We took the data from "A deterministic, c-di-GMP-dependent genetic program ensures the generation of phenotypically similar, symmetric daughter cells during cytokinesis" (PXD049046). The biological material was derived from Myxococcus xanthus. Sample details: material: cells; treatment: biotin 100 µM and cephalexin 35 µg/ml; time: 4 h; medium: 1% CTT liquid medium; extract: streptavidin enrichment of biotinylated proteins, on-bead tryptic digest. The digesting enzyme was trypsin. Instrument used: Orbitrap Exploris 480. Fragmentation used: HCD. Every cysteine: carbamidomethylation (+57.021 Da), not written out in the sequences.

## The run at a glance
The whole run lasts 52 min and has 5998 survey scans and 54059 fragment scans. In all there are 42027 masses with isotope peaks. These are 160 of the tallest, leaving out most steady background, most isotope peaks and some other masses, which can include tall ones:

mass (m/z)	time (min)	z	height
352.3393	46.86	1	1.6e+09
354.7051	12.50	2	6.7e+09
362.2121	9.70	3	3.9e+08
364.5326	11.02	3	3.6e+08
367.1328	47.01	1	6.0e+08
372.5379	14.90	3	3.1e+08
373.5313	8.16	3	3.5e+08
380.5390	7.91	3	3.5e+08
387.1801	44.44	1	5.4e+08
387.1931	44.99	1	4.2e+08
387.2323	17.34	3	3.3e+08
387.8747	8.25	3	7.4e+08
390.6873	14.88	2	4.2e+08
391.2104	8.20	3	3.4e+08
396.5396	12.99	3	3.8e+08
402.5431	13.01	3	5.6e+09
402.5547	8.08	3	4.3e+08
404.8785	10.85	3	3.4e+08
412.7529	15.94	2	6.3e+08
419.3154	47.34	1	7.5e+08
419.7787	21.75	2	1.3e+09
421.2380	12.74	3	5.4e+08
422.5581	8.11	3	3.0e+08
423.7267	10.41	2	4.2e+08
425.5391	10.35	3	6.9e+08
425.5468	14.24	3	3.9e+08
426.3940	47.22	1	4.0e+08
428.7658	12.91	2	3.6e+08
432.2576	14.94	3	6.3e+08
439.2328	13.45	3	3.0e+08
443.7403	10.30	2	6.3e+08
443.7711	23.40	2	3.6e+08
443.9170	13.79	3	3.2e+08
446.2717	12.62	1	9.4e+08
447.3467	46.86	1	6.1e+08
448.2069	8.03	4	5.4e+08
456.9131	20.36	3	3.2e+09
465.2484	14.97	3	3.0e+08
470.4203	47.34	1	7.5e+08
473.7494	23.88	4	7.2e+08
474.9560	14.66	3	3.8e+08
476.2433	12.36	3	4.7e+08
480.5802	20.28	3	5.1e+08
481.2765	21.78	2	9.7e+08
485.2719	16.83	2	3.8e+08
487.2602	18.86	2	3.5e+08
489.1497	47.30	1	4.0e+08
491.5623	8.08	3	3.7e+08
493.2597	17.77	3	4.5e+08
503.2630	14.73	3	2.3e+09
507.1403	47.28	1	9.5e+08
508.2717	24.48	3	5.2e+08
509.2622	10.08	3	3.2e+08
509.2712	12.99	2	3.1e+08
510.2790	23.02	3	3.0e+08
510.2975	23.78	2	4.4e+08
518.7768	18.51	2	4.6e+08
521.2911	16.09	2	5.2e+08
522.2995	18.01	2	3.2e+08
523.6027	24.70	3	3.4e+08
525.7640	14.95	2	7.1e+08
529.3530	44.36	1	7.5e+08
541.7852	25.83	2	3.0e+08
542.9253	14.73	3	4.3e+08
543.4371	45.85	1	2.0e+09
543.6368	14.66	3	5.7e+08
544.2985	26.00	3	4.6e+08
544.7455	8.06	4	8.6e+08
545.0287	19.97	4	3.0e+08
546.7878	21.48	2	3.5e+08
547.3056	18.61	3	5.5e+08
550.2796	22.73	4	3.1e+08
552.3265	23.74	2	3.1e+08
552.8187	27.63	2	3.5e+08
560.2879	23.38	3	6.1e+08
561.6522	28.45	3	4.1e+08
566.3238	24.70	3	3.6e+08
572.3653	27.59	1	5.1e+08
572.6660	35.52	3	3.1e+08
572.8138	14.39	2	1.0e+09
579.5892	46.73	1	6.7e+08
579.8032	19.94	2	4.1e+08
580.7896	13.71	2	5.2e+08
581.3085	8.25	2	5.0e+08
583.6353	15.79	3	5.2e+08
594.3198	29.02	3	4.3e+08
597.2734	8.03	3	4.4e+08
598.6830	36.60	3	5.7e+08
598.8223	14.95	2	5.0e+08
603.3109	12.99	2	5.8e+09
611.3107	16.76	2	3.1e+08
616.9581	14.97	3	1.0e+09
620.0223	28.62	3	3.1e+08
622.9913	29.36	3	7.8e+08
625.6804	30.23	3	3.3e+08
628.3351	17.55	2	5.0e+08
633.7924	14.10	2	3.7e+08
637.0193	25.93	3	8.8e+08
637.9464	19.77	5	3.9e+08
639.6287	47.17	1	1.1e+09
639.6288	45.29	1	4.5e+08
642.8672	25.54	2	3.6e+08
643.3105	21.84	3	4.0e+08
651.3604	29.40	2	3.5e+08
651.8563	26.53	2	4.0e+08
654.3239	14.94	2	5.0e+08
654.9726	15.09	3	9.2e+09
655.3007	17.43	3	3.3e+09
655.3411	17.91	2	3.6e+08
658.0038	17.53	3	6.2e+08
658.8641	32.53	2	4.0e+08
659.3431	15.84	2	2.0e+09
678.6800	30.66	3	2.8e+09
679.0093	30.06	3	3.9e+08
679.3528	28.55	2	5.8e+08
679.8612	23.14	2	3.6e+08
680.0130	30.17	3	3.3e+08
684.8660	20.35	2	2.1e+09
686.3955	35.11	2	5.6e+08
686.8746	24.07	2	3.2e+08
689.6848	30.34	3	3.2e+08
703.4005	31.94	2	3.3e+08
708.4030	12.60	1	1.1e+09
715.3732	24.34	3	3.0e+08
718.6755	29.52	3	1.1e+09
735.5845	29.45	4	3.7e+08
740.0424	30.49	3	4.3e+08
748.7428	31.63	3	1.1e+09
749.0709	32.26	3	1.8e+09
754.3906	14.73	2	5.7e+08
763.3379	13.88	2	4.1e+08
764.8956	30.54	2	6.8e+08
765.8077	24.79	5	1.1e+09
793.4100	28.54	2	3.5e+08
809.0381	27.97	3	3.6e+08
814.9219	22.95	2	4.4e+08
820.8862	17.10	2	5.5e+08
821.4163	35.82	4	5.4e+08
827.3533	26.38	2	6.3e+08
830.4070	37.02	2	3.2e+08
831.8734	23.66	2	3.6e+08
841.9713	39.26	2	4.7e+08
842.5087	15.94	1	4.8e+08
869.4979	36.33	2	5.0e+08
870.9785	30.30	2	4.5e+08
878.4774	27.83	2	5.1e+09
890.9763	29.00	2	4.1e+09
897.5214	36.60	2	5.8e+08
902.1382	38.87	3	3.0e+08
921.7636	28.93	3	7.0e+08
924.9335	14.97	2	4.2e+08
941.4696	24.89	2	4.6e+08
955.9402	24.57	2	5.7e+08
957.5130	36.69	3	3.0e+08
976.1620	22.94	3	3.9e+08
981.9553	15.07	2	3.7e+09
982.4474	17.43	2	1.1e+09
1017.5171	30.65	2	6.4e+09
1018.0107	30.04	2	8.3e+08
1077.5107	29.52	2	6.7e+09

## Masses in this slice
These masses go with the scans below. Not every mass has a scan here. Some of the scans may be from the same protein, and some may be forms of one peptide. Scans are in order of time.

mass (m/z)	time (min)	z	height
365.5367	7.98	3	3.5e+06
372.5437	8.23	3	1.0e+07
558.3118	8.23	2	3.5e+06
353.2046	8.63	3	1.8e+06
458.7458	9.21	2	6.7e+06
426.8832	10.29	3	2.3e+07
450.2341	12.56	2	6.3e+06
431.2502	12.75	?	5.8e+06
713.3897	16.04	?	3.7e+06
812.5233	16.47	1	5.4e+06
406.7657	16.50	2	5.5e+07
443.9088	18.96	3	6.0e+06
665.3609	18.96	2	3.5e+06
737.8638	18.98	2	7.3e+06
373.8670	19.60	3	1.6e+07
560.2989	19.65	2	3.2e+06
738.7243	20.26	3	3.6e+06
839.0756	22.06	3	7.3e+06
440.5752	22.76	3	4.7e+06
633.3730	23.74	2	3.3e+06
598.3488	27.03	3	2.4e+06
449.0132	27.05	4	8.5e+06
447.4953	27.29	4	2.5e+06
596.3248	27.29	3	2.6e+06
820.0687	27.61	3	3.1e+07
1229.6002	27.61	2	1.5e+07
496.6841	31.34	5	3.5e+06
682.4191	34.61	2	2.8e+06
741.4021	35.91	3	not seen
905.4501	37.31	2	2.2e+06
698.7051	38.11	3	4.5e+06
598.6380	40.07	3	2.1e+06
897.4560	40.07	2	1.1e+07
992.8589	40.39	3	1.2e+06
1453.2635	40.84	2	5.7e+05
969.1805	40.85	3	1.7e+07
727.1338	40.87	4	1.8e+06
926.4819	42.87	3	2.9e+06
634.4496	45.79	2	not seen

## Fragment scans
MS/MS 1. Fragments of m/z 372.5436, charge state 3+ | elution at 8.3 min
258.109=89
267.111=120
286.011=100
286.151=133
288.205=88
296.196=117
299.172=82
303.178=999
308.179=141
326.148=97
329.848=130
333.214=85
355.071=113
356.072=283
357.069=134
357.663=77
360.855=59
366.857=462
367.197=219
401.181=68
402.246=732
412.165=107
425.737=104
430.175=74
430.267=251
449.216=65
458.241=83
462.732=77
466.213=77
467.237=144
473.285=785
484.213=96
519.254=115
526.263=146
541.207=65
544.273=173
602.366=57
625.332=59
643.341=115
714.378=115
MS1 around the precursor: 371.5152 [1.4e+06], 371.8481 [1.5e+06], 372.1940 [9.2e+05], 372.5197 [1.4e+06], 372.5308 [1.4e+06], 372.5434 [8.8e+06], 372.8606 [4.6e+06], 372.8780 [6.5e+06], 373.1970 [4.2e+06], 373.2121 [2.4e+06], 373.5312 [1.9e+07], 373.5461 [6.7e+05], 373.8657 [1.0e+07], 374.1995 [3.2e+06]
Ion assignments: 303.178 (y3); 402.246 (y4); 473.285 (y5); 544.273 (b5); 643.341 (b6); 714.378 (b7); 286.151 (y3-NH3); 526.263 (b5-H2O); 625.332 (b6-H2O); 258.109 (internal QE); 299.172 (internal AVAG)
Proposed peptide: AKQESVAVAGR, 0.90

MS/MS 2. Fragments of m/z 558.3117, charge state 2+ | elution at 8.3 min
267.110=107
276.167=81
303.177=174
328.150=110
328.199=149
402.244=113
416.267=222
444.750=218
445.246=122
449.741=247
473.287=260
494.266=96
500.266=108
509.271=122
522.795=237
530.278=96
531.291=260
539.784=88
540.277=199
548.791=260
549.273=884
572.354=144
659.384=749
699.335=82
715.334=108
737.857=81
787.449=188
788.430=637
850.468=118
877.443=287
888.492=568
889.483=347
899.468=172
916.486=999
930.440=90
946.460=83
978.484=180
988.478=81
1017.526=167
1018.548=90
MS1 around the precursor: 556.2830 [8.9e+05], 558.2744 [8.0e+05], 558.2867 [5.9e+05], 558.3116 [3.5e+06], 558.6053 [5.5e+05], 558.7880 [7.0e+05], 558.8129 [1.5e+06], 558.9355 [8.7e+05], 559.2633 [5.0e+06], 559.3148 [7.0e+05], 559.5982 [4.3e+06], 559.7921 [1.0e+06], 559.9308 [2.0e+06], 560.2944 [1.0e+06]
Same neutral mass as scan 1, in a different charge state and at about the same time. Recurring here: that scan's y3, y4 and y5.
Ion assignments: 303.177 (y3); 402.244 (y4); 473.287 (y5); 572.354 (y6); 659.384 (y7); 788.430 (y8); 916.486 (y9); 522.795 (y10²⁺); 328.199 (b3); 899.468 (y9-NH3); 449.741 (y9-H2O²⁺)
Proposed peptide: AKQESVAVAGR, 0.99

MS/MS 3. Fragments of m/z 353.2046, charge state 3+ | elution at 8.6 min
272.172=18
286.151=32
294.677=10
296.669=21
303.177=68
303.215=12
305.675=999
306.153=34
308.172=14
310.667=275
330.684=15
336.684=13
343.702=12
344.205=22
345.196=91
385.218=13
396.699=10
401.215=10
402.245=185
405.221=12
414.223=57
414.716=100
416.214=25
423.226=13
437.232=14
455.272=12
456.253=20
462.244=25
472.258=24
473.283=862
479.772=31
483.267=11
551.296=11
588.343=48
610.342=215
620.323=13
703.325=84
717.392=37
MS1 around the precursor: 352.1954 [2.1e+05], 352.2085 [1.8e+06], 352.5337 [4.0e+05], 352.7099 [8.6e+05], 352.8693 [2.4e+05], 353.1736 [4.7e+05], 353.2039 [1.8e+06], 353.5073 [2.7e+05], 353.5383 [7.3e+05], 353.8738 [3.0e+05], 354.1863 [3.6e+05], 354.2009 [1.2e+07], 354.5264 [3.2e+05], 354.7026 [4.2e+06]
Ion assignments: 303.215 (y2); 588.343 (y5); 294.677 (y5²⁺); 717.392 (y6); 423.226 (y7²⁺); 479.772 (y8²⁺); 414.223 (y7-H2O²⁺); 414.716 (y7-NH3²⁺)
Proposed peptide: VLQEGEVKR, 0.90

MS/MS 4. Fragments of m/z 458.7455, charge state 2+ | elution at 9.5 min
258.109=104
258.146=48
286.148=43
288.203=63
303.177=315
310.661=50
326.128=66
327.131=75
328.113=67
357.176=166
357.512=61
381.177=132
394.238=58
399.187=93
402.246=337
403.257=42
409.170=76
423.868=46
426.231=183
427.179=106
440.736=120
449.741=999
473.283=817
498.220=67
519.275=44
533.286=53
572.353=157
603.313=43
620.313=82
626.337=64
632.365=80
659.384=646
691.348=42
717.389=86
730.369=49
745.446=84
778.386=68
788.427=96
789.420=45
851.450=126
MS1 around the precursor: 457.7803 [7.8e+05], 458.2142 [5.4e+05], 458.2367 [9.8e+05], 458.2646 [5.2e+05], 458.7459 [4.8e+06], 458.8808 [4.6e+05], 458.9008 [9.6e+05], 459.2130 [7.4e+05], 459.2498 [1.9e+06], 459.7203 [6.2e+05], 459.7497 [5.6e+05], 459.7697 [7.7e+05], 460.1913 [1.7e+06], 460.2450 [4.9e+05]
Relative to scan 2, the neutral mass is about 199.13 Da lighter. Shared peaks include that scan's y3, y4, y5, y6, y7 and y8.
Ion assignments: 303.177 (y3); 402.246 (y4); 473.283 (y5); 572.353 (y6); 659.384 (y7); 788.427 (y8); 258.109 (b2); 286.148 (y3-NH3); 327.131 (b3-H2O); 328.113 (b3-NH3); 427.179 (b4-NH3); 498.220 (b5-NH3); 449.741 (precursor-H2O²⁺); 258.146 (internal SVA)
Proposed peptide: QESVAVAGR, 0.99

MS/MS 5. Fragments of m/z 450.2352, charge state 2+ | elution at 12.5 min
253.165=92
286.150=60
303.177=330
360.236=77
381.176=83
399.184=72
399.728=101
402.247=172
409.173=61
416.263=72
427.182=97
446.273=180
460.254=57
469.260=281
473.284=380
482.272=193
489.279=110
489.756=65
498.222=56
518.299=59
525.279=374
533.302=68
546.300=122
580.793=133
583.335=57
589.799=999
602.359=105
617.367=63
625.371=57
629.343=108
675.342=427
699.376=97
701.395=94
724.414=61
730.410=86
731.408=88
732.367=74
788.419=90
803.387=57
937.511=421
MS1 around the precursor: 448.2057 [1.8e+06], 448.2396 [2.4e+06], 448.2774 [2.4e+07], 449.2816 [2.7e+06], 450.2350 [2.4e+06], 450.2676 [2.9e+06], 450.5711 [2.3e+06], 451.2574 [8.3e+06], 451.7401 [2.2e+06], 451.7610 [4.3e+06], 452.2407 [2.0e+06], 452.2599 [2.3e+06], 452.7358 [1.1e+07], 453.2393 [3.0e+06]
Compared with scan 4, the neutral mass is about 17.02 Da lighter. Recurring here: that scan's y3, y4, y5 and y8.
Ion assignments: 303.177 (y3); 402.247 (y4); 473.284 (y5); 788.419 (y8); 427.182 (b4); 498.222 (b5); 286.150 (y3-NH3); 409.173 (b4-H2O)
Proposed peptide: (pyro)-QESVAVAGR, 0.90

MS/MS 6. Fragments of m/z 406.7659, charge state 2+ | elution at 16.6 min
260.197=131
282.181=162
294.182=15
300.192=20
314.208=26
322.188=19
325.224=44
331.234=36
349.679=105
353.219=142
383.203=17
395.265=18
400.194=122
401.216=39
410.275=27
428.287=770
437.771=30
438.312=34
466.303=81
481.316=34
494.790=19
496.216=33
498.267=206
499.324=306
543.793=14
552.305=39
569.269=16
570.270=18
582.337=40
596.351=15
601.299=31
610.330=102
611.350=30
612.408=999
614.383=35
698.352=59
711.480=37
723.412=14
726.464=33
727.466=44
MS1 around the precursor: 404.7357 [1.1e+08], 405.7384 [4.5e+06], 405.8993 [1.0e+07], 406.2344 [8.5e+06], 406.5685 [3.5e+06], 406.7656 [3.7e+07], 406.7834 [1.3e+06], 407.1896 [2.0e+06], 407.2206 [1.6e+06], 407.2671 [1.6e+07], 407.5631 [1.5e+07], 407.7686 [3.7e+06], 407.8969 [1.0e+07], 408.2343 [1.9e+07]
Ion assignments: 260.197 (y2); 331.234 (y3); 428.287 (y4); 499.324 (y5); 612.408 (y6); 711.480 (y7); 314.208 (b3); 410.275 (y4-H2O); 282.181 (internal IAP); 353.219 (internal IAPA)
Proposed peptide: TVIAPALK, 0.99

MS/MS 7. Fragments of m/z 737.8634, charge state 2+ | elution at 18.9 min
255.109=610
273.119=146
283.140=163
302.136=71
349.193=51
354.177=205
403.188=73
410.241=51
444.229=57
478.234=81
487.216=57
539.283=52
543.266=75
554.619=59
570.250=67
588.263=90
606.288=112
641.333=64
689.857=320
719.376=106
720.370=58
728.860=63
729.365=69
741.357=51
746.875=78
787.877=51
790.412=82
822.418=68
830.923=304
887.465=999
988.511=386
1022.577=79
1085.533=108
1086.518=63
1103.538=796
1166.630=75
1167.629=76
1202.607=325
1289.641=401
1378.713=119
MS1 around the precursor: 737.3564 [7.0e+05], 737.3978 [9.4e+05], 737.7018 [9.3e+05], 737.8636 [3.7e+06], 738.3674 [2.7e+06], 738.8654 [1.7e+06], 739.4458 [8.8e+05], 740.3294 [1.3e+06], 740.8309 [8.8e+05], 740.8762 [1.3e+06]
Ion assignments: 349.193 (y3); 478.234 (y4); 606.288 (y5); 719.376 (y6); 790.412 (y7); 887.465 (y8); 988.511 (y9); 1103.538 (y10); 1202.607 (y11); 1289.641 (y12); 273.119 (b3); 487.216 (b5); 588.263 (b6); 1085.533 (y10-H2O); 1086.518 (y10-NH3); 543.266 (y10-H2O²⁺); 255.109 (b3-H2O); 354.177 (b4-H2O); 570.250 (b6-H2O); 728.860 (precursor-H2O²⁺); 302.136 (internal SVD); 410.241 (internal PALQ); 539.283 (internal PALQE); 729.365 (precursor-H2O²⁺ isotope)
Proposed peptide: NASVDTPALQEMAK, 0.99

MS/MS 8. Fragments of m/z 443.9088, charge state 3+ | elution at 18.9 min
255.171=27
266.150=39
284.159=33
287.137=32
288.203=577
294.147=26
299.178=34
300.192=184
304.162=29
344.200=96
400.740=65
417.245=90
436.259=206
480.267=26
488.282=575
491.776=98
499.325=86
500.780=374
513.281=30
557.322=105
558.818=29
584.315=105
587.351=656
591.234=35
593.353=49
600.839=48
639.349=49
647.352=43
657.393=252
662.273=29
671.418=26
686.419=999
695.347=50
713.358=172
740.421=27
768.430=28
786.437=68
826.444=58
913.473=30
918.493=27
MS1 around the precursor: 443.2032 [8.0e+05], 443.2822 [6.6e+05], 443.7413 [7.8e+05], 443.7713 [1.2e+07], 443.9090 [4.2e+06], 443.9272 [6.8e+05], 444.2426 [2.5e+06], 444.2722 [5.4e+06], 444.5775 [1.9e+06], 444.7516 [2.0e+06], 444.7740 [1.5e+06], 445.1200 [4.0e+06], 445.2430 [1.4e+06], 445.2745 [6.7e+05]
Ion assignments: 288.203 (y2); 266.150 (y4²⁺); 344.200 (y5²⁺); 400.740 (y6²⁺); 436.259 (y7²⁺); 500.780 (y8²⁺); 557.322 (y9²⁺); 600.839 (y10²⁺); 513.281 (y4-H2O); 491.776 (y8-H2O²⁺)
Proposed peptide: ESIEALRQDIR, 0.99
Probable second peptide in the scan: SIVVAIER, charge 2, m/z 443.77; its peaks: 300.192 (b3); 304.162 (y2); 417.245 (y3); 488.282 (y4); 587.351 (y5); 686.419 (y6)

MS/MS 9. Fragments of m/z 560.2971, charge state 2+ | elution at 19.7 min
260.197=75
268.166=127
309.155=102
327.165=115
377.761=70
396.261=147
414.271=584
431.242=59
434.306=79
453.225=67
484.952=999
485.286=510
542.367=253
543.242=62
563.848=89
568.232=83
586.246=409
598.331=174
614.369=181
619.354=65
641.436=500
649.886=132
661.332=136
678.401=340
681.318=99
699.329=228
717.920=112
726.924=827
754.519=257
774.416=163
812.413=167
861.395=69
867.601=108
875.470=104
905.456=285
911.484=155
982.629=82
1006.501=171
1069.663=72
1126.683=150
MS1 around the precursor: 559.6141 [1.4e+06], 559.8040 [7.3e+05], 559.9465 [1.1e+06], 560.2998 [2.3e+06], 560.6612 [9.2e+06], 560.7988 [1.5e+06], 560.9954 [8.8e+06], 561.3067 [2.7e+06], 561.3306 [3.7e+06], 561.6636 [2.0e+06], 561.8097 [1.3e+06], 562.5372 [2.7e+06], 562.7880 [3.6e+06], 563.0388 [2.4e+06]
Ion assignments: 431.242 (y3); 661.332 (y5); 774.416 (y6); 905.456 (y7); 1006.501 (y8)
Proposed peptide: ITMLTEHFK, 0.90

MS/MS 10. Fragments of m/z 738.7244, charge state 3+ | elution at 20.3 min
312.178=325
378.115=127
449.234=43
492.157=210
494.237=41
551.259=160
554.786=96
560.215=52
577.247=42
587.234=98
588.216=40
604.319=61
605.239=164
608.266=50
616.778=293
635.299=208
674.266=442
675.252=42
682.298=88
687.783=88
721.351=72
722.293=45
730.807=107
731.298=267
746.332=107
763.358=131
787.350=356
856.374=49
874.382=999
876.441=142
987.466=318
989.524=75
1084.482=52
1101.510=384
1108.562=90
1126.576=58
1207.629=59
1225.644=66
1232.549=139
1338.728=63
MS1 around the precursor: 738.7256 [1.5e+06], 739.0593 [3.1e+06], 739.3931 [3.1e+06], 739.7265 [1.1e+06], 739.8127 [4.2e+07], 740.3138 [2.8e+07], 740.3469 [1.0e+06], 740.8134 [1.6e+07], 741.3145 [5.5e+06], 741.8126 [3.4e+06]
Ion assignments: 449.234 (y5); 635.299 (y7); 763.358 (y8); 876.441 (y9); 989.524 (y10); 1126.576 (b11); 1225.644 (b12); 1338.728 (b13); 746.332 (y8-NH3); 1108.562 (b11-H2O); 554.786 (b11-H2O²⁺); 1207.629 (b12-H2O); 604.319 (b12-H2O²⁺)
Proposed peptide: LVETVSHSTATVLIQGESGTGK, 0.90

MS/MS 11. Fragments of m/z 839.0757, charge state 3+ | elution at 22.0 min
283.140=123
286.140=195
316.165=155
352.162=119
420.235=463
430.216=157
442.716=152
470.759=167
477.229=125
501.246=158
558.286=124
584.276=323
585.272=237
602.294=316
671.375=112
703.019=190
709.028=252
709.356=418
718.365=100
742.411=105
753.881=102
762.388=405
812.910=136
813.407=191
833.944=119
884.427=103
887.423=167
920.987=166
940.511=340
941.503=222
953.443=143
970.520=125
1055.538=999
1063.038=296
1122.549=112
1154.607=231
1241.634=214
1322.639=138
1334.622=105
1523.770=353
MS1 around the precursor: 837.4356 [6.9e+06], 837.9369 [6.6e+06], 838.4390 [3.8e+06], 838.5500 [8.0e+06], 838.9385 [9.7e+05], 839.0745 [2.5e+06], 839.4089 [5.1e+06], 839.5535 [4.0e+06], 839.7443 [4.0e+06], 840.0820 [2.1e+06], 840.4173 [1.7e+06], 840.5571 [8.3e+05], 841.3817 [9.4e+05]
Ion assignments: no ion series assigned
Proposed peptide: none found

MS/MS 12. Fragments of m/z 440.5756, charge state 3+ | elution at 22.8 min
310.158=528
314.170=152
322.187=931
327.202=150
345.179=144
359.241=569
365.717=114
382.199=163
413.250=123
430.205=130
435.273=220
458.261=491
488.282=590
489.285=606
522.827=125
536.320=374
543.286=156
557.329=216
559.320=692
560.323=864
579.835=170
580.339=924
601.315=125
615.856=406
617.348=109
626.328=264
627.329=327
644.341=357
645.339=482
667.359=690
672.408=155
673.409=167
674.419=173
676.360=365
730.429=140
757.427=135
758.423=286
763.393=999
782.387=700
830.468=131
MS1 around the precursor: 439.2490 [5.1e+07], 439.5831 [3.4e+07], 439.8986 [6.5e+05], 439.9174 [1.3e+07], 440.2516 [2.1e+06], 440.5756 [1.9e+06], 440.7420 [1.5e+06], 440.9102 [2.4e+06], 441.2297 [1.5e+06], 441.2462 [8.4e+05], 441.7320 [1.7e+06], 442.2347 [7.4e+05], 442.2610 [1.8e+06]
Ion assignments: 322.187 (y2); 676.360 (y3); 763.393 (y4); 382.199 (y4²⁺); 345.179 (b3); 458.261 (b4); 557.329 (b5); 627.329 (b6-NH3); 314.170 (b6-NH3²⁺)
Proposed peptide: KSELVSK(bio)FR, 0.90

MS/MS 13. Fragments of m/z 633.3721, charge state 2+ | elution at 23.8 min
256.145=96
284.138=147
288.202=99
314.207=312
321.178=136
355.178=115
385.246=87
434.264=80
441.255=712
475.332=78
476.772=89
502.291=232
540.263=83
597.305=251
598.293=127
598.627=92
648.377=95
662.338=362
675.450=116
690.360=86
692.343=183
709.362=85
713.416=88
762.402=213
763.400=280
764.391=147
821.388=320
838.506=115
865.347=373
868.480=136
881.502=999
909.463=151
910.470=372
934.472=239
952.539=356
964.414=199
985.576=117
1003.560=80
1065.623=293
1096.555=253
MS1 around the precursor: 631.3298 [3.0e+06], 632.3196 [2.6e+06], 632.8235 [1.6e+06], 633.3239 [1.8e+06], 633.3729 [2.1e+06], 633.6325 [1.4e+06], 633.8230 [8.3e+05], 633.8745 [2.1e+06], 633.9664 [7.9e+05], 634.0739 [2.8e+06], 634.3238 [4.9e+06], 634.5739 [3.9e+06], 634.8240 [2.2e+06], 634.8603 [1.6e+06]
Ion assignments: 713.416 (y4); 881.502 (y6); 441.255 (y6²⁺); 952.539 (y7); 476.772 (y7²⁺); 1065.623 (y8); 314.207 (b3); 385.246 (b4); 1003.560 (b8-NH3); 502.291 (b8-NH3²⁺)
Proposed peptide: TVIAPALK(bio)AR, 0.40

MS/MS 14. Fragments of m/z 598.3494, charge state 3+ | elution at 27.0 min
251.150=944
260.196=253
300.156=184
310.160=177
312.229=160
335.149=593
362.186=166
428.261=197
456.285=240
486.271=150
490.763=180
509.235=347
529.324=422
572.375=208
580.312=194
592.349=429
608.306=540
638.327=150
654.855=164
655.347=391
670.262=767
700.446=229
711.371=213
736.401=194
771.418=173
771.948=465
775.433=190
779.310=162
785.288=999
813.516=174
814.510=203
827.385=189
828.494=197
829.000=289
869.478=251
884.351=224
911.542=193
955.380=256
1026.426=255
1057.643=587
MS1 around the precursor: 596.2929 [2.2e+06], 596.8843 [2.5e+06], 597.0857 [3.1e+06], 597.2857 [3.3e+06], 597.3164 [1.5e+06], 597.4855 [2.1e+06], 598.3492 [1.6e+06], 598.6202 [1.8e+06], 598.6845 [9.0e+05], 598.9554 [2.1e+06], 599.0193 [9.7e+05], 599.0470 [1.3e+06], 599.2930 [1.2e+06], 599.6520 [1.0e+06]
Ion assignments: 572.375 (y5); 700.446 (y6); 813.516 (y7); 1057.643 (y9); 529.324 (y9²⁺); 771.948 (y13²⁺); 828.494 (y14²⁺); 251.150 (b2); 509.235 (b4); 608.306 (b5); 736.401 (b6); 490.763 (b8²⁺); 654.855 (b11²⁺); 775.433 (b13²⁺); 362.186 (b3-H2O); 580.312 (a5); 592.349 (precursor-H2O³⁺); 486.271 (internal PFLQ); 829.000 (y14²⁺ isotope)
Proposed peptide: HLEEVKPFLQSIKPK, 0.99

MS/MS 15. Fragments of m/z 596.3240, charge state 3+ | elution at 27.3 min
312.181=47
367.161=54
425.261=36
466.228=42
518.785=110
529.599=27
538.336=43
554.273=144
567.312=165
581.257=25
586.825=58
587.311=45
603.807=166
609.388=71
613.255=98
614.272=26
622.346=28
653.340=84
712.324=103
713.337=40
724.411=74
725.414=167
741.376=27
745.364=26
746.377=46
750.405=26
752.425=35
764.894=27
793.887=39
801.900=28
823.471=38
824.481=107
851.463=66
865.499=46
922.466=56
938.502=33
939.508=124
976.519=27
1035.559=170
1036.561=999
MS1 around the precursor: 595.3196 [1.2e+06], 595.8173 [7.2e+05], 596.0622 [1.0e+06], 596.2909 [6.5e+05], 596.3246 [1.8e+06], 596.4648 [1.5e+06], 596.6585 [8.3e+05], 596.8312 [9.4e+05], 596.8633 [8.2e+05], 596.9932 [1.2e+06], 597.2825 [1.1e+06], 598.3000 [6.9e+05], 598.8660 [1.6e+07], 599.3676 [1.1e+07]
Ion assignments: 752.425 (y6); 865.499 (y7); 613.255 (b5); 712.324 (b6); 922.466 (b8); 1035.559 (b9)
Proposed peptide: DRPEDVPLLAHHFLK, 0.90

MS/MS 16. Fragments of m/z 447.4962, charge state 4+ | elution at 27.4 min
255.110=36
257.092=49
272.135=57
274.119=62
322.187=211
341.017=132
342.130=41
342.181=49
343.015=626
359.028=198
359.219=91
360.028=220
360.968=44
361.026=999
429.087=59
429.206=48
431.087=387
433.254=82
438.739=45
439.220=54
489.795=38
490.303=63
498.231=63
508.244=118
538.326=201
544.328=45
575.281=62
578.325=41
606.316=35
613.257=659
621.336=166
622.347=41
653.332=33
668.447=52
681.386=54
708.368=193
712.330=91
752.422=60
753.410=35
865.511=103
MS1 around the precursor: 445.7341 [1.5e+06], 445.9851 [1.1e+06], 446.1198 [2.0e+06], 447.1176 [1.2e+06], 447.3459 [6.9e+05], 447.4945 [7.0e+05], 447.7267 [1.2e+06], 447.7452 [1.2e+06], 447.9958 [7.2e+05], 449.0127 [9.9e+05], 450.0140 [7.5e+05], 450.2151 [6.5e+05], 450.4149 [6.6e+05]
Same neutral mass as scan 15, at another charge and at about the same time. The peaks in common include scan 15's b5, b6, y6 and y7.
Ion assignments: 544.328 (y4); 681.386 (y5); 752.422 (y6); 865.511 (y7); 433.254 (y7²⁺); 489.795 (y8²⁺); 538.326 (y9²⁺); 359.219 (y9³⁺); 272.135 (b2); 498.231 (b4); 613.257 (b5); 712.330 (b6); 255.110 (b2-NH3); 322.187 (internal LAH); 342.130 (internal PED)
Proposed peptide: DRPEDVPLLAHHFLK, 0.99

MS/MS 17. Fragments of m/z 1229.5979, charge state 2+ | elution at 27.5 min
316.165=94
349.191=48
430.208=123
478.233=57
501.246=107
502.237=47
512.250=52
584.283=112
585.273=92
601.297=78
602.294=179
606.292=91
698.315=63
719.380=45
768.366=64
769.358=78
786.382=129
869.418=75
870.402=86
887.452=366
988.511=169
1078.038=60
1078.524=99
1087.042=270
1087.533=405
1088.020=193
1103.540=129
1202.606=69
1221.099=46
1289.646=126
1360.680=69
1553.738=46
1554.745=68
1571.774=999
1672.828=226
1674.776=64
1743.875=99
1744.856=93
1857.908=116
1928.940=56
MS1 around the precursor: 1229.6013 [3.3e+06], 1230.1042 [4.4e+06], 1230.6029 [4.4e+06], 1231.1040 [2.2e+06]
Compared with scan 7, this peptide measures about 983.47 Da heavier. The peaks in common include that scan's y4, y5, y6, y8, y9, y10, y11 and y12.
Ion assignments: 349.191 (y3); 478.233 (y4); 606.292 (y5); 719.380 (y6); 887.452 (y8); 988.511 (y9); 1103.540 (y10); 1202.606 (y11); 1289.646 (y12); 1360.680 (y13); 1571.774 (y15); 1672.828 (y16); 1743.875 (y17); 1857.908 (y18); 1928.940 (y19); 1087.042 (y21²⁺); 601.297 (b6); 786.382 (b8); 1554.745 (y15-NH3); 1078.038 (y21-H2O²⁺); 1078.524 (y21-NH3²⁺); 512.250 (b5-H2O); 698.315 (b7-NH3); 768.366 (b8-H2O); 769.358 (b8-NH3); 869.418 (b9-H2O); 870.402 (b9-NH3); 1553.738 (b16-H2O); 1221.099 (precursor-NH3²⁺); 316.165 (internal PFA); 430.208 (internal PFAN); 501.246 (internal PFANA); 502.237 (internal LQEM); 602.294 (internal PFANAT)
Proposed peptide: EGVPFANATPNASVDTPALQEMAK, 0.99

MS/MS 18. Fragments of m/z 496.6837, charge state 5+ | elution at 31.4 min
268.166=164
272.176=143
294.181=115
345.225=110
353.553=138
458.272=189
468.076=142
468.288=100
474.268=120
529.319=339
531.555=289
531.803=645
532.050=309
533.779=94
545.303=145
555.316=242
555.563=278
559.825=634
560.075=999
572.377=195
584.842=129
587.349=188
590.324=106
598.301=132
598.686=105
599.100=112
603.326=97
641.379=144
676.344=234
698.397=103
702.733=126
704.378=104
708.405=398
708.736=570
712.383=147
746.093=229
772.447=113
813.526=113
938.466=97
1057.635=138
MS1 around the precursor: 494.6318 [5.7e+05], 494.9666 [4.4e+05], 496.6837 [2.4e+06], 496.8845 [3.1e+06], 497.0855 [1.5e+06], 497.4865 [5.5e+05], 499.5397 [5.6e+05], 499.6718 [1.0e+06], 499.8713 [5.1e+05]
Compared with scan 14, the neutral mass is about 686.36 Da heavier. Shared peaks include that scan's y5, y7, y9 and y9²⁺.
Ion assignments: 572.377 (y5); 813.526 (y7); 1057.635 (y9); 529.319 (y9²⁺); 708.405 (y18³⁺); 533.779 (b10²⁺); 598.301 (b11²⁺); 746.093 (b20³⁺); 708.736 (y18³⁺ isotope)
Proposed peptide: SGVLSDKHLEEVKPFLQSIKPK, 0.90

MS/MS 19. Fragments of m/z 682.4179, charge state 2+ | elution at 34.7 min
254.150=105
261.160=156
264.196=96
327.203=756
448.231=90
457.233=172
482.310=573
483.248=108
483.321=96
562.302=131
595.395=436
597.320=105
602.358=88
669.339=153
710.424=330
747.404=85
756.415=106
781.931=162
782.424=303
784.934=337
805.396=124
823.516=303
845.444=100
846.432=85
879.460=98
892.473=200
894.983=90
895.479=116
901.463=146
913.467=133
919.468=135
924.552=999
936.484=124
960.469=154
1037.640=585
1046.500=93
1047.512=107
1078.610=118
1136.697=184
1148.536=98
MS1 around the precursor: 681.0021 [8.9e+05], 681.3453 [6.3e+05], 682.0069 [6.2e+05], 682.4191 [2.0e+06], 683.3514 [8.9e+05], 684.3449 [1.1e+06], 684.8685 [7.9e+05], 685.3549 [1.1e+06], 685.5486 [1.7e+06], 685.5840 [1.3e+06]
Ion assignments: 482.310 (y4); 595.395 (y5); 710.424 (y6); 924.552 (y8); 1037.640 (y9); 1136.697 (y10); 327.203 (b3)
Proposed peptide: LNVITIDLPPLR, 0.99

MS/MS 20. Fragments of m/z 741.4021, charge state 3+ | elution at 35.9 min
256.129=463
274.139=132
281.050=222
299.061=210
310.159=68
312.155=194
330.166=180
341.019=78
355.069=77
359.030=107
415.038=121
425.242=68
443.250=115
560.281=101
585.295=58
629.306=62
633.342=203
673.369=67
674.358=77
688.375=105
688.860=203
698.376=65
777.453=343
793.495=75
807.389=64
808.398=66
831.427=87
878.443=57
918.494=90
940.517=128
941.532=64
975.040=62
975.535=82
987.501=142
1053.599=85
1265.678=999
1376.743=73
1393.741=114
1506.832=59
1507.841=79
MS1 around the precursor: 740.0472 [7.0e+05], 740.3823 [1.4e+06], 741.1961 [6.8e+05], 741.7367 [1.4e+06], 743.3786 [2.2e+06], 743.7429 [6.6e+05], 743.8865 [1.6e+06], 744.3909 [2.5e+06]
Ion assignments: 777.453 (y6); 940.517 (y7); 1053.599 (y8); 1265.678 (y10); 633.342 (y10²⁺); 1393.741 (y11); 1506.832 (y12); 918.494 (y15²⁺); 975.040 (y16²⁺); 274.139 (b3); 688.375 (y11-H2O²⁺); 688.860 (y11-NH3²⁺); 256.129 (b3-H2O); 585.295 (b6-H2O); 698.376 (b7-H2O); 312.155 (internal LDT-H2O); 330.166 (internal LDT); 443.250 (internal LDTI); 975.535 (y16²⁺ isotope); 1507.841 (y12 isotope)
Proposed peptide: SSVLDTILQPDLYPELYKK, 0.90

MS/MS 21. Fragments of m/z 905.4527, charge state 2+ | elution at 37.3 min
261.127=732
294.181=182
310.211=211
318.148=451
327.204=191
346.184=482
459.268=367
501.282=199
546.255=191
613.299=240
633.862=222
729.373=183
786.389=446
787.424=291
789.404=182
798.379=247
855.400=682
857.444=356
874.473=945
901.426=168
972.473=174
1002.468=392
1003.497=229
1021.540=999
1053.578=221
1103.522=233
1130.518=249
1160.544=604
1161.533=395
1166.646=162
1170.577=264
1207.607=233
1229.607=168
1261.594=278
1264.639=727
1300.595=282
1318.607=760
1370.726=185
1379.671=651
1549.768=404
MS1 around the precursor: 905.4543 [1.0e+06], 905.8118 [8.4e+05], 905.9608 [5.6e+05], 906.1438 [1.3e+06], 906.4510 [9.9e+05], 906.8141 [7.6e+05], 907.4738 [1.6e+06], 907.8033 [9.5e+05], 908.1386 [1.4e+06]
Ion assignments: 346.184 (y3); 459.268 (y4); 874.473 (y8); 1021.540 (y9); 1207.607 (y10); 1264.639 (y11); 1379.671 (y12); 1549.768 (y14); 261.127 (b2); 318.148 (b3); 546.255 (b5); 857.444 (y8-NH3)
Proposed peptide: M(ox)LGLDGWFSTNILGNR, 0.99
Probable second peptide in the scan: QLGGSGFKVPVLTLGTGTFGGQGDFFK, charge 3, m/z 905.81; its peaks: 294.181 (y2); 613.299 (y5); 798.379 (y7); 855.400 (y8); 1002.468 (y9); 1318.607 (y13)

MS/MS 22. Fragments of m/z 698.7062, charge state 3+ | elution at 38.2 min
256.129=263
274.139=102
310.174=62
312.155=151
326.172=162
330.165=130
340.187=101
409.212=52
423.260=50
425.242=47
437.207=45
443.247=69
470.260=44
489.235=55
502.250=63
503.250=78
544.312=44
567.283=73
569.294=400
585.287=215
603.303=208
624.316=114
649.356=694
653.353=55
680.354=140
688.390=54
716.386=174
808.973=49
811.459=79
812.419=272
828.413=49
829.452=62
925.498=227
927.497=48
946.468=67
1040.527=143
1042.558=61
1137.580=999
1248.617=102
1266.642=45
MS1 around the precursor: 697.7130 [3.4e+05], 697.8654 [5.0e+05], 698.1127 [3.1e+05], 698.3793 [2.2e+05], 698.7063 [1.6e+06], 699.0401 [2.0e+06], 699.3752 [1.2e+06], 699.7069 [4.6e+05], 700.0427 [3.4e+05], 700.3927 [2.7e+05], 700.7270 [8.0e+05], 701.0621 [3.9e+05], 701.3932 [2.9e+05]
Compared with scan 20, this peptide measures about 128.09 Da lighter. Shared peaks include scan 20's b3. Shifted by that mass, divided by the ion's charge: that scan's y6 to 649.356 (y5 here), y7 to 812.419 (y6 here), y8 to 925.498 (y7 here), y10 to 1137.580 (y9 here), y10²⁺ to 569.294 (y9²⁺ here).
Ion assignments: 310.174 (y2); 423.260 (y3); 649.356 (y5); 812.419 (y6); 925.498 (y7); 1040.527 (y8); 1137.580 (y9); 569.294 (y9²⁺); 274.139 (b3); 502.250 (b5); 603.303 (b6); 716.386 (b7); 1248.617 (y10-NH3); 624.316 (y10-H2O²⁺); 256.129 (b3-H2O); 585.287 (b6-H2O); 811.459 (b8-H2O); 688.390 (a7); 312.155 (internal LDT-H2O); 326.172 (internal PDL); 330.165 (internal LDT); 340.187 (internal PEL); 443.247 (internal LDTI); 489.235 (internal PDLY); 503.250 (internal LYPE)
Proposed peptide: SSVLDTILQPDLYPELYK, 0.99

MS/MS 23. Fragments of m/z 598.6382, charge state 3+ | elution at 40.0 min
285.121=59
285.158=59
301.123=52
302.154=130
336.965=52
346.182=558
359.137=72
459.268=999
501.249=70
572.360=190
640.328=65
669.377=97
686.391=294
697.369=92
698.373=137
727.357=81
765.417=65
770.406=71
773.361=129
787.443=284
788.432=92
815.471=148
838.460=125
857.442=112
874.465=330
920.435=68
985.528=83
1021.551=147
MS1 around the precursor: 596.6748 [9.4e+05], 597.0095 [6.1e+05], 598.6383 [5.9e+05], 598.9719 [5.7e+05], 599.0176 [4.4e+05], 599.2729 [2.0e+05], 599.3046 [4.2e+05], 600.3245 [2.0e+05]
Compared with scan 21, this peptide measures about 16.00 Da lighter. Recurring here: scan 21's y3, y4, y8 and y9. Shifted by that mass: scan 21's b3 to 302.154.
Ion assignments: 346.182 (y3); 459.268 (y4); 572.360 (y5); 686.391 (y6); 787.443 (y7); 874.465 (y8); 1021.551 (y9); 302.154 (b3); 773.361 (b7); 920.435 (b8); 669.377 (y6-NH3); 770.406 (y7-NH3); 857.442 (y8-NH3); 285.158 (internal LGN); 359.137 (internal DGW)
Proposed peptide: MLGLDGWFSTNILGNR, 0.99

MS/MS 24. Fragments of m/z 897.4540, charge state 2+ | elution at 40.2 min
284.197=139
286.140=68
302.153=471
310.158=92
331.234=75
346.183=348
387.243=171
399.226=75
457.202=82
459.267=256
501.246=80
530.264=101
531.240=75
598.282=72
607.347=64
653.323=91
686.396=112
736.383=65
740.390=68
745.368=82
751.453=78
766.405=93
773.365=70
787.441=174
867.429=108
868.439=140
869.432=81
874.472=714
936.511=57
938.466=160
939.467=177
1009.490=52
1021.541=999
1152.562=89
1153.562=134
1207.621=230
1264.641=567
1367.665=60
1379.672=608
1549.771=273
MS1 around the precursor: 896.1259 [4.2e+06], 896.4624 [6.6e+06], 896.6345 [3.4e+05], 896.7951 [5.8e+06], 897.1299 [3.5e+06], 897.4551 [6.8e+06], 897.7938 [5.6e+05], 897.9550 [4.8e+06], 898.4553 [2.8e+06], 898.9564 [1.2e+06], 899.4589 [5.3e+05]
Same neutral mass as scan 23, in a different charge state and at about the same time. The peaks in common include scan 23's b3, b7, y3, y4, y6, y7, y8 and y9.
Ion assignments: 346.183 (y3); 459.267 (y4); 686.396 (y6); 787.441 (y7); 874.472 (y8); 1021.541 (y9); 1207.621 (y10); 1264.641 (y11); 1379.672 (y12); 1549.771 (y14); 302.153 (b3); 530.264 (b5); 773.365 (b7); 745.368 (a7); 284.197 (internal LGL); 286.140 (internal GLD); 399.226 (internal LGLD)
Proposed peptide: MLGLDGWFSTNILGNR, 0.99

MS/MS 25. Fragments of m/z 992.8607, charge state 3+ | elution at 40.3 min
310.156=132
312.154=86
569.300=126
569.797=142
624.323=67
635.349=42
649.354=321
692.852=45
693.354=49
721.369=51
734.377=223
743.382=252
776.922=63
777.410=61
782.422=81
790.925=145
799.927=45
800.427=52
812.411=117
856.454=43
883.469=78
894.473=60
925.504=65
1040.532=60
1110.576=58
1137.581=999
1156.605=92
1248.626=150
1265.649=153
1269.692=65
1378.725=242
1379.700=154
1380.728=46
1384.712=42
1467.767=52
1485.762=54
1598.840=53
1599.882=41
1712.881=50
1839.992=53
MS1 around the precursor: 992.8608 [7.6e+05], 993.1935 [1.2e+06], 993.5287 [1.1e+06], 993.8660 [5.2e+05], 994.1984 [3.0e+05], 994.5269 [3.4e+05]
Compared with scan 22, the neutral mass is about 882.46 Da heavier. The peaks in common include scan 22's y5, y6, y7, y8, y9 and y9²⁺. Moved by the same mass: scan 22's b3 to 1156.605 (b9 here), b5 to 1384.712 (b11 here), b6 to 1485.762 (b12 here), b7 to 1598.840 (b13 here).
Ion assignments: 649.354 (y5); 812.411 (y6); 925.504 (y7); 1040.532 (y8); 1137.581 (y9); 569.300 (y9²⁺); 1265.649 (y10); 1378.725 (y11); 883.469 (b6); 1156.605 (b9); 1269.692 (b10); 635.349 (b10²⁺); 1384.712 (b11); 692.852 (b11²⁺); 1485.762 (b12); 743.382 (b12²⁺); 1598.840 (b13); 799.927 (b13²⁺); 1839.992 (b15); 1248.626 (y10-NH3); 624.323 (y10-H2O²⁺); 312.154 (b3-NH3); 569.797 (b9-H2O²⁺); 1467.767 (b12-H2O); 734.377 (b12-H2O²⁺); 790.925 (b13-H2O²⁺); 693.354 (b11²⁺ isotope); 800.427 (b13²⁺ isotope)
Proposed peptide: AKEVTK(bio)SSVLDTILQPDLYPELYK, 0.75; else AK(bio)EVTKSSVLDTILQPDLYPELYK, 0.10
Too few site-determining ions to place the modification firmly.

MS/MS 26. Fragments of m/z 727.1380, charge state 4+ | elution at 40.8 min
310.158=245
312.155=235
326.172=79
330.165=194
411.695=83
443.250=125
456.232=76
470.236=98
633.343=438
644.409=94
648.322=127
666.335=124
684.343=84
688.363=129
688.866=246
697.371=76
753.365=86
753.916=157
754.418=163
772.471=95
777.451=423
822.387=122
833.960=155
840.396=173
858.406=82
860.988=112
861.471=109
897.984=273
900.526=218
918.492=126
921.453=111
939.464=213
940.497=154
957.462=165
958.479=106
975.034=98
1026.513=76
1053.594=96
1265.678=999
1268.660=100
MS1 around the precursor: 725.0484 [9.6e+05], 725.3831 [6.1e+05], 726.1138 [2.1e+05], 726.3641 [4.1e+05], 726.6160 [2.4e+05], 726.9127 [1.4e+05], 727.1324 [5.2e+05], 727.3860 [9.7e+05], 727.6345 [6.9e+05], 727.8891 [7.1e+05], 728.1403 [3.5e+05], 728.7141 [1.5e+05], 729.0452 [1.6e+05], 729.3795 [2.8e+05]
Compared with scan 20, the neutral mass is about 683.34 Da heavier. Shared peaks include that scan's y6, y7, y8, y10, y10²⁺, y15²⁺ and y16²⁺. Shifted by that mass: that scan's b3 to 957.462 (b7 here).
Ion assignments: 777.451 (y6); 940.497 (y7); 1053.594 (y8); 1265.678 (y10); 633.343 (y10²⁺); 697.371 (y11²⁺); 753.916 (y12²⁺); 860.988 (y14²⁺); 918.492 (y15²⁺); 975.034 (y16²⁺); 330.165 (b3); 684.343 (b4); 858.406 (b6); 957.462 (b7); 688.363 (y11-H2O²⁺); 688.866 (y11-NH3²⁺); 312.155 (b3-H2O); 666.335 (b4-H2O); 753.365 (b5-H2O); 840.396 (b6-H2O); 939.464 (b7-H2O); 470.236 (b7-H2O²⁺); 326.172 (internal PDL); 443.250 (internal LDTI); 754.418 (y12²⁺ isotope)
Proposed peptide: EVTK(bio)SSVLDTILQPDLYPELYKK, 0.90

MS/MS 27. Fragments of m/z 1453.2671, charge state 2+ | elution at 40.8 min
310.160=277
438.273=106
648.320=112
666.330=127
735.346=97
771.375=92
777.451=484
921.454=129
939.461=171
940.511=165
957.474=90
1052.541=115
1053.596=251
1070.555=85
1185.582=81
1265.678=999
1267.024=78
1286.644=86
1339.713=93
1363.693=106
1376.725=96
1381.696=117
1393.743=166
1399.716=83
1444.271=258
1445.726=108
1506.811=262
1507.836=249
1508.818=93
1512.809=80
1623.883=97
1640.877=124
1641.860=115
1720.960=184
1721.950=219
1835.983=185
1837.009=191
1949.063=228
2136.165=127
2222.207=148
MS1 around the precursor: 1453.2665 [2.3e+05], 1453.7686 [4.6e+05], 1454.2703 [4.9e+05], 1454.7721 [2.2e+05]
The same neutral mass as scan 26, at another charge and at about the same time. Recurring here: that scan's b7, y6, y7, y8 and y10.
Ion assignments: 438.273 (y3); 777.451 (y6); 940.511 (y7); 1053.596 (y8); 1265.678 (y10); 1393.743 (y11); 1506.811 (y12); 1720.960 (y14); 1835.983 (y15); 1949.063 (y16); 2222.207 (y19); 771.375 (b5); 957.474 (b7); 1070.555 (b8); 1185.582 (b9); 1286.644 (b10); 1399.716 (b11); 1512.809 (b12); 1640.877 (b13); 1376.725 (y11-NH3); 666.330 (b4-H2O); 939.461 (b7-H2O); 1052.541 (b8-H2O); 1381.696 (b11-H2O); 1444.271 (precursor-H2O²⁺); 1721.950 (y14 isotope)
Proposed peptide: EVTK(bio)SSVLDTILQPDLYPELYKK, 0.65

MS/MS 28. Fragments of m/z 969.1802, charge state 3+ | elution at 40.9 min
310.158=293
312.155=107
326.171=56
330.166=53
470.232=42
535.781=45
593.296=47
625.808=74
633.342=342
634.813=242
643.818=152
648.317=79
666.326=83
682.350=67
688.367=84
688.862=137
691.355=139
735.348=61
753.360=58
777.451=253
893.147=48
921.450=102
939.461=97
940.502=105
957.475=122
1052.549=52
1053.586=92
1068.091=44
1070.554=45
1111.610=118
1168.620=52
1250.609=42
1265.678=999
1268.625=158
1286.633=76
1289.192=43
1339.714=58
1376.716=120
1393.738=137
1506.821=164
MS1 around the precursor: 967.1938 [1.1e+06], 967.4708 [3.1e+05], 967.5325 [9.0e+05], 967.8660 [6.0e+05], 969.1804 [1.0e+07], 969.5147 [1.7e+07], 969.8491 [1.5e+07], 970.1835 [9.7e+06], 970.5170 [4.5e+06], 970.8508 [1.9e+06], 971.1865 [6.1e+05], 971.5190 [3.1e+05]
The same neutral mass as scan 26, at another charge and at about the same time. Shared peaks include scan 26's b3, b7, y6, y10 and y10²⁺.
Ion assignments: 777.451 (y6); 1168.620 (y9); 1265.678 (y10); 633.342 (y10²⁺); 1393.738 (y11); 1506.821 (y12); 1068.091 (y18²⁺); 1111.610 (y19²⁺); 893.147 (y21³⁺); 330.166 (b3); 957.475 (b7); 1070.554 (b8); 535.781 (b8²⁺); 593.296 (b9²⁺); 1286.633 (b10); 643.818 (b10²⁺); 1376.716 (y11-NH3); 688.367 (y11-H2O²⁺); 688.862 (y11-NH3²⁺); 312.155 (b3-H2O); 666.326 (b4-H2O); 753.360 (b5-H2O); 939.461 (b7-H2O); 470.232 (b7-H2O²⁺); 1052.549 (b8-H2O); 1268.625 (b10-H2O); 634.813 (b10-H2O²⁺); 691.355 (b11-H2O²⁺); 326.171 (internal PDL)
Proposed peptide: EVTK(bio)SSVLDTILQPDLYPELYKK, 0.80

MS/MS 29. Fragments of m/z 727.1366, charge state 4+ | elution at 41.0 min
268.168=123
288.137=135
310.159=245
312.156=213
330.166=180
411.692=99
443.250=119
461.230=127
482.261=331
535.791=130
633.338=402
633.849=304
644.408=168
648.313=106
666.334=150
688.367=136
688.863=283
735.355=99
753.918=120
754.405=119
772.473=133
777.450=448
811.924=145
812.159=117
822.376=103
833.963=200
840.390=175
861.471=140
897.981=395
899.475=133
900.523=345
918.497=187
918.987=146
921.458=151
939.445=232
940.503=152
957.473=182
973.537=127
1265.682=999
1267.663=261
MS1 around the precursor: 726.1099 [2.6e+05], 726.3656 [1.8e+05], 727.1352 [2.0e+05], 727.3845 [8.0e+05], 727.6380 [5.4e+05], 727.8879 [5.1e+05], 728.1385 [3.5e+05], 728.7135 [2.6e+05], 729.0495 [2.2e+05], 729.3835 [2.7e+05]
Ion assignments: 777.450 (y6); 940.503 (y7); 1265.682 (y10); 633.338 (y10²⁺); 753.918 (y12²⁺); 918.497 (y15²⁺); 330.166 (b3); 957.473 (b7); 535.791 (b8²⁺); 688.367 (y11-H2O²⁺); 688.863 (y11-NH3²⁺); 312.156 (b3-H2O); 666.334 (b4-H2O); 840.390 (b6-H2O); 939.445 (b7-H2O); 811.924 (b13-H2O²⁺); 443.250 (internal LDTI)
Proposed peptide: EVTK(bio)SSVLDTILQPDLYPELYKK, 0.40

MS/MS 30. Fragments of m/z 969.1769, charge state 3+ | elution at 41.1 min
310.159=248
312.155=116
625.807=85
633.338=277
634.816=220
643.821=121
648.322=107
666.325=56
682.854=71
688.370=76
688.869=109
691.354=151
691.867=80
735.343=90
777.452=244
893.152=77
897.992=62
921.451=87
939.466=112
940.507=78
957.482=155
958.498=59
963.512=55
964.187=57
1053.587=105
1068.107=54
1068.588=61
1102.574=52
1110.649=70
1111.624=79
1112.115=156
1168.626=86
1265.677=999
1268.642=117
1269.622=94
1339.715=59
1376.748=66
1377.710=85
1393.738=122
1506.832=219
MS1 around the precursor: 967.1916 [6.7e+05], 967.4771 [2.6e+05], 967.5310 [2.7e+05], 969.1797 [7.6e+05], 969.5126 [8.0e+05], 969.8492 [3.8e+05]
Ion assignments: 777.452 (y6); 940.507 (y7); 1053.587 (y8); 1168.626 (y9); 1265.677 (y10); 633.338 (y10²⁺); 1393.738 (y11); 1506.832 (y12); 1068.107 (y18²⁺); 957.482 (b7); 643.821 (b10²⁺); 688.370 (y11-H2O²⁺); 688.869 (y11-NH3²⁺); 312.155 (b3-H2O); 666.325 (b4-H2O); 939.466 (b7-H2O); 1268.642 (b10-H2O); 1269.622 (b10-NH3); 634.816 (b10-H2O²⁺); 691.354 (b11-H2O²⁺); 963.512 (precursor-NH3³⁺)
Proposed peptide: EVTK(bio)SSVLDTILQPDLYPELYKK, 0.40

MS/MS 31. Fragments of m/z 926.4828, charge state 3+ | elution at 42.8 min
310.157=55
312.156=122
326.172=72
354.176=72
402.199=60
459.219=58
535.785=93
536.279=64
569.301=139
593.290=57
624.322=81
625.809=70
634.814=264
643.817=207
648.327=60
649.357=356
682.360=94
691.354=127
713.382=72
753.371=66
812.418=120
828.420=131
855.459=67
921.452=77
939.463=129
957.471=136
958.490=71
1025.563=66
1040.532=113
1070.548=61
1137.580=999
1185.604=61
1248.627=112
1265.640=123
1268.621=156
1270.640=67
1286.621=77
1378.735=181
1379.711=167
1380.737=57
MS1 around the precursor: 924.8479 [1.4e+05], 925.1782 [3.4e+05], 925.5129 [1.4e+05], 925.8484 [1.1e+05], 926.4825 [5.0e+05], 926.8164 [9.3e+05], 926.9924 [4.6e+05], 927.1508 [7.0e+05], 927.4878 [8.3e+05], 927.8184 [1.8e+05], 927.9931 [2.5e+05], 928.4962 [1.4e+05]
Ion assignments: 649.357 (y5); 812.418 (y6); 1040.532 (y8); 1137.580 (y9); 569.301 (y9²⁺); 1265.640 (y10); 1378.735 (y11); 957.471 (b7); 1070.548 (b8); 535.785 (b8²⁺); 1185.604 (b9); 593.290 (b9²⁺); 1286.621 (b10); 643.817 (b10²⁺); 1248.627 (y10-NH3); 624.322 (y10-H2O²⁺); 312.156 (b3-H2O); 753.371 (b5-H2O); 939.463 (b7-H2O); 1268.621 (b10-H2O); 634.814 (b10-H2O²⁺); 691.354 (b11-H2O²⁺); 326.172 (internal PDL)
Proposed peptide: EVTK(bio)SSVLDTILQPDLYPELYK, 0.35

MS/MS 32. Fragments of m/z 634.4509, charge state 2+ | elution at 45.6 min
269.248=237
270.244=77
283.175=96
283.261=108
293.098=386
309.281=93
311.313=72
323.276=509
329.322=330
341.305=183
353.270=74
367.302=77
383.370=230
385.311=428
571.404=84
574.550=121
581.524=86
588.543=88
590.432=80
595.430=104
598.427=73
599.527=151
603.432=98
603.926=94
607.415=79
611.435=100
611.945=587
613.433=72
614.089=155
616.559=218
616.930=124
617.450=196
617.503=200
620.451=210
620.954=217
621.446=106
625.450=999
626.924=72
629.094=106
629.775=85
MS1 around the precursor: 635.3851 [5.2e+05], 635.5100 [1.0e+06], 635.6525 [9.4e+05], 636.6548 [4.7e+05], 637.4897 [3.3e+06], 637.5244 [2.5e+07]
Ion assignments: no ion series assigned
Proposed peptide: no confident match

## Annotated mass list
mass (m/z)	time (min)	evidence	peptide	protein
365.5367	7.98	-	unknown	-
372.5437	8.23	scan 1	AKQESVAVAGR	Myo-inositol-1-phosphate synthase (Q1DF51)
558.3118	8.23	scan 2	AKQESVAVAGR	Myo-inositol-1-phosphate synthase (Q1DF51)
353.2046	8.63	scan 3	VLQEGEVKR	hsfA
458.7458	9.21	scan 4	QESVAVAGR	Myo-inositol-1-phosphate synthase (Q1DF51)
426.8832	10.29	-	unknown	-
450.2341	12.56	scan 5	(pyro)-QESVAVAGR	Myo-inositol-1-phosphate synthase (Q1DF51)
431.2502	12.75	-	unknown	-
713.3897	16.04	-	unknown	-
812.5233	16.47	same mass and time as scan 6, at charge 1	TVIAPALK	Myo-inositol-1-phosphate synthase (Q1DF51)
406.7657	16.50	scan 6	TVIAPALK	Myo-inositol-1-phosphate synthase (Q1DF51)
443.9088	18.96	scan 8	ESIEALRQDIR	Myo-inositol-1-phosphate synthase (Q1DF51)
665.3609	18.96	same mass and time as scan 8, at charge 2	ESIEALRQDIR	Myo-inositol-1-phosphate synthase (Q1DF51)
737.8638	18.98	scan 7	NASVDTPALQEMAK	Myo-inositol-1-phosphate synthase (Q1DF51)
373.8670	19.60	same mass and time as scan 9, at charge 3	ITMLTEHFK	rpsO
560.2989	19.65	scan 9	ITMLTEHFK	rpsO
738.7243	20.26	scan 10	LVETVSHSTATVLIQGESGTGK	hsfA
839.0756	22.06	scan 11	unknown	-
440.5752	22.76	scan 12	KSELVSK(bio)FR	rpsO
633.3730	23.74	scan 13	TVIAPALK(bio)AR (only a guess)	Myo-inositol-1-phosphate synthase (Q1DF51), if the peptide is right
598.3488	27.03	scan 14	HLEEVKPFLQSIKPK	Myo-inositol-1-phosphate synthase (Q1DF51)
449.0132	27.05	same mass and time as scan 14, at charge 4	HLEEVKPFLQSIKPK	Myo-inositol-1-phosphate synthase (Q1DF51)
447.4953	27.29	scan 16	DRPEDVPLLAHHFLK	hsfA
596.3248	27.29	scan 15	DRPEDVPLLAHHFLK	hsfA
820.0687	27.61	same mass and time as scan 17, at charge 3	EGVPFANATPNASVDTPALQEMAK	Myo-inositol-1-phosphate synthase (Q1DF51)
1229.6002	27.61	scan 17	EGVPFANATPNASVDTPALQEMAK	Myo-inositol-1-phosphate synthase (Q1DF51)
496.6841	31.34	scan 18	SGVLSDKHLEEVKPFLQSIKPK	Myo-inositol-1-phosphate synthase (Q1DF51)
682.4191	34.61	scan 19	LNVITIDLPPLR	hsfA
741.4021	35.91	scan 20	SSVLDTILQPDLYPELYKK	Myo-inositol-1-phosphate synthase (Q1DF51)
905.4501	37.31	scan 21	M(ox)LGLDGWFSTNILGNR	Myo-inositol-1-phosphate synthase (Q1DF51)
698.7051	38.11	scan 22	SSVLDTILQPDLYPELYK	Myo-inositol-1-phosphate synthase (Q1DF51)
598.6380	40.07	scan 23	MLGLDGWFSTNILGNR	Myo-inositol-1-phosphate synthase (Q1DF51)
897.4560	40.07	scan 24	MLGLDGWFSTNILGNR	Myo-inositol-1-phosphate synthase (Q1DF51)
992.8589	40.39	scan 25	AKEVTK(bio)SSVLDTILQPDLYPELYK (site uncertain)	Myo-inositol-1-phosphate synthase (Q1DF51)
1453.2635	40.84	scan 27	EVTK(bio)SSVLDTILQPDLYPELYKK (uncertain)	Myo-inositol-1-phosphate synthase (Q1DF51), if the peptide is right
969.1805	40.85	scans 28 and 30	EVTK(bio)SSVLDTILQPDLYPELYKK (uncertain)	Myo-inositol-1-phosphate synthase (Q1DF51), if the peptide is right
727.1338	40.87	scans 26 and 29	EVTK(bio)SSVLDTILQPDLYPELYKK	Myo-inositol-1-phosphate synthase (Q1DF51)
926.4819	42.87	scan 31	EVTK(bio)SSVLDTILQPDLYPELYK (only a guess)	Myo-inositol-1-phosphate synthase (Q1DF51), if the peptide is right
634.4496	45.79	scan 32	unknown	-

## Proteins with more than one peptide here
- Scans 1, 2, 4, 5, 6, 7, 8, 14, 17, 18, 20, 21, 22, 23, 24, 25 and 26: 13 peptides of Myo-inositol-1-phosphate synthase (MXAN_0452, Q1DF51). These scans cover residues 96-117, 142-152, 211-243, 254-261, 264-279 and 292-316 of its 444 residues. Scans 13, 27, 28, 29, 30 and 31 may belong here too.
- Scans 3, 10, 15, 16 and 19: 4 peptides of Response regulator HsfA (hsfA, Q93Q39). These scans cover residues 161-182, 263-271 and 309-335 of its 485 residues.
- Scans 9 and 12: 2 peptides of Small ribosomal subunit protein uS15 (rpsO, Q1DAM2). These scans cover residues 8-16 and 36-44 of its 89 residues.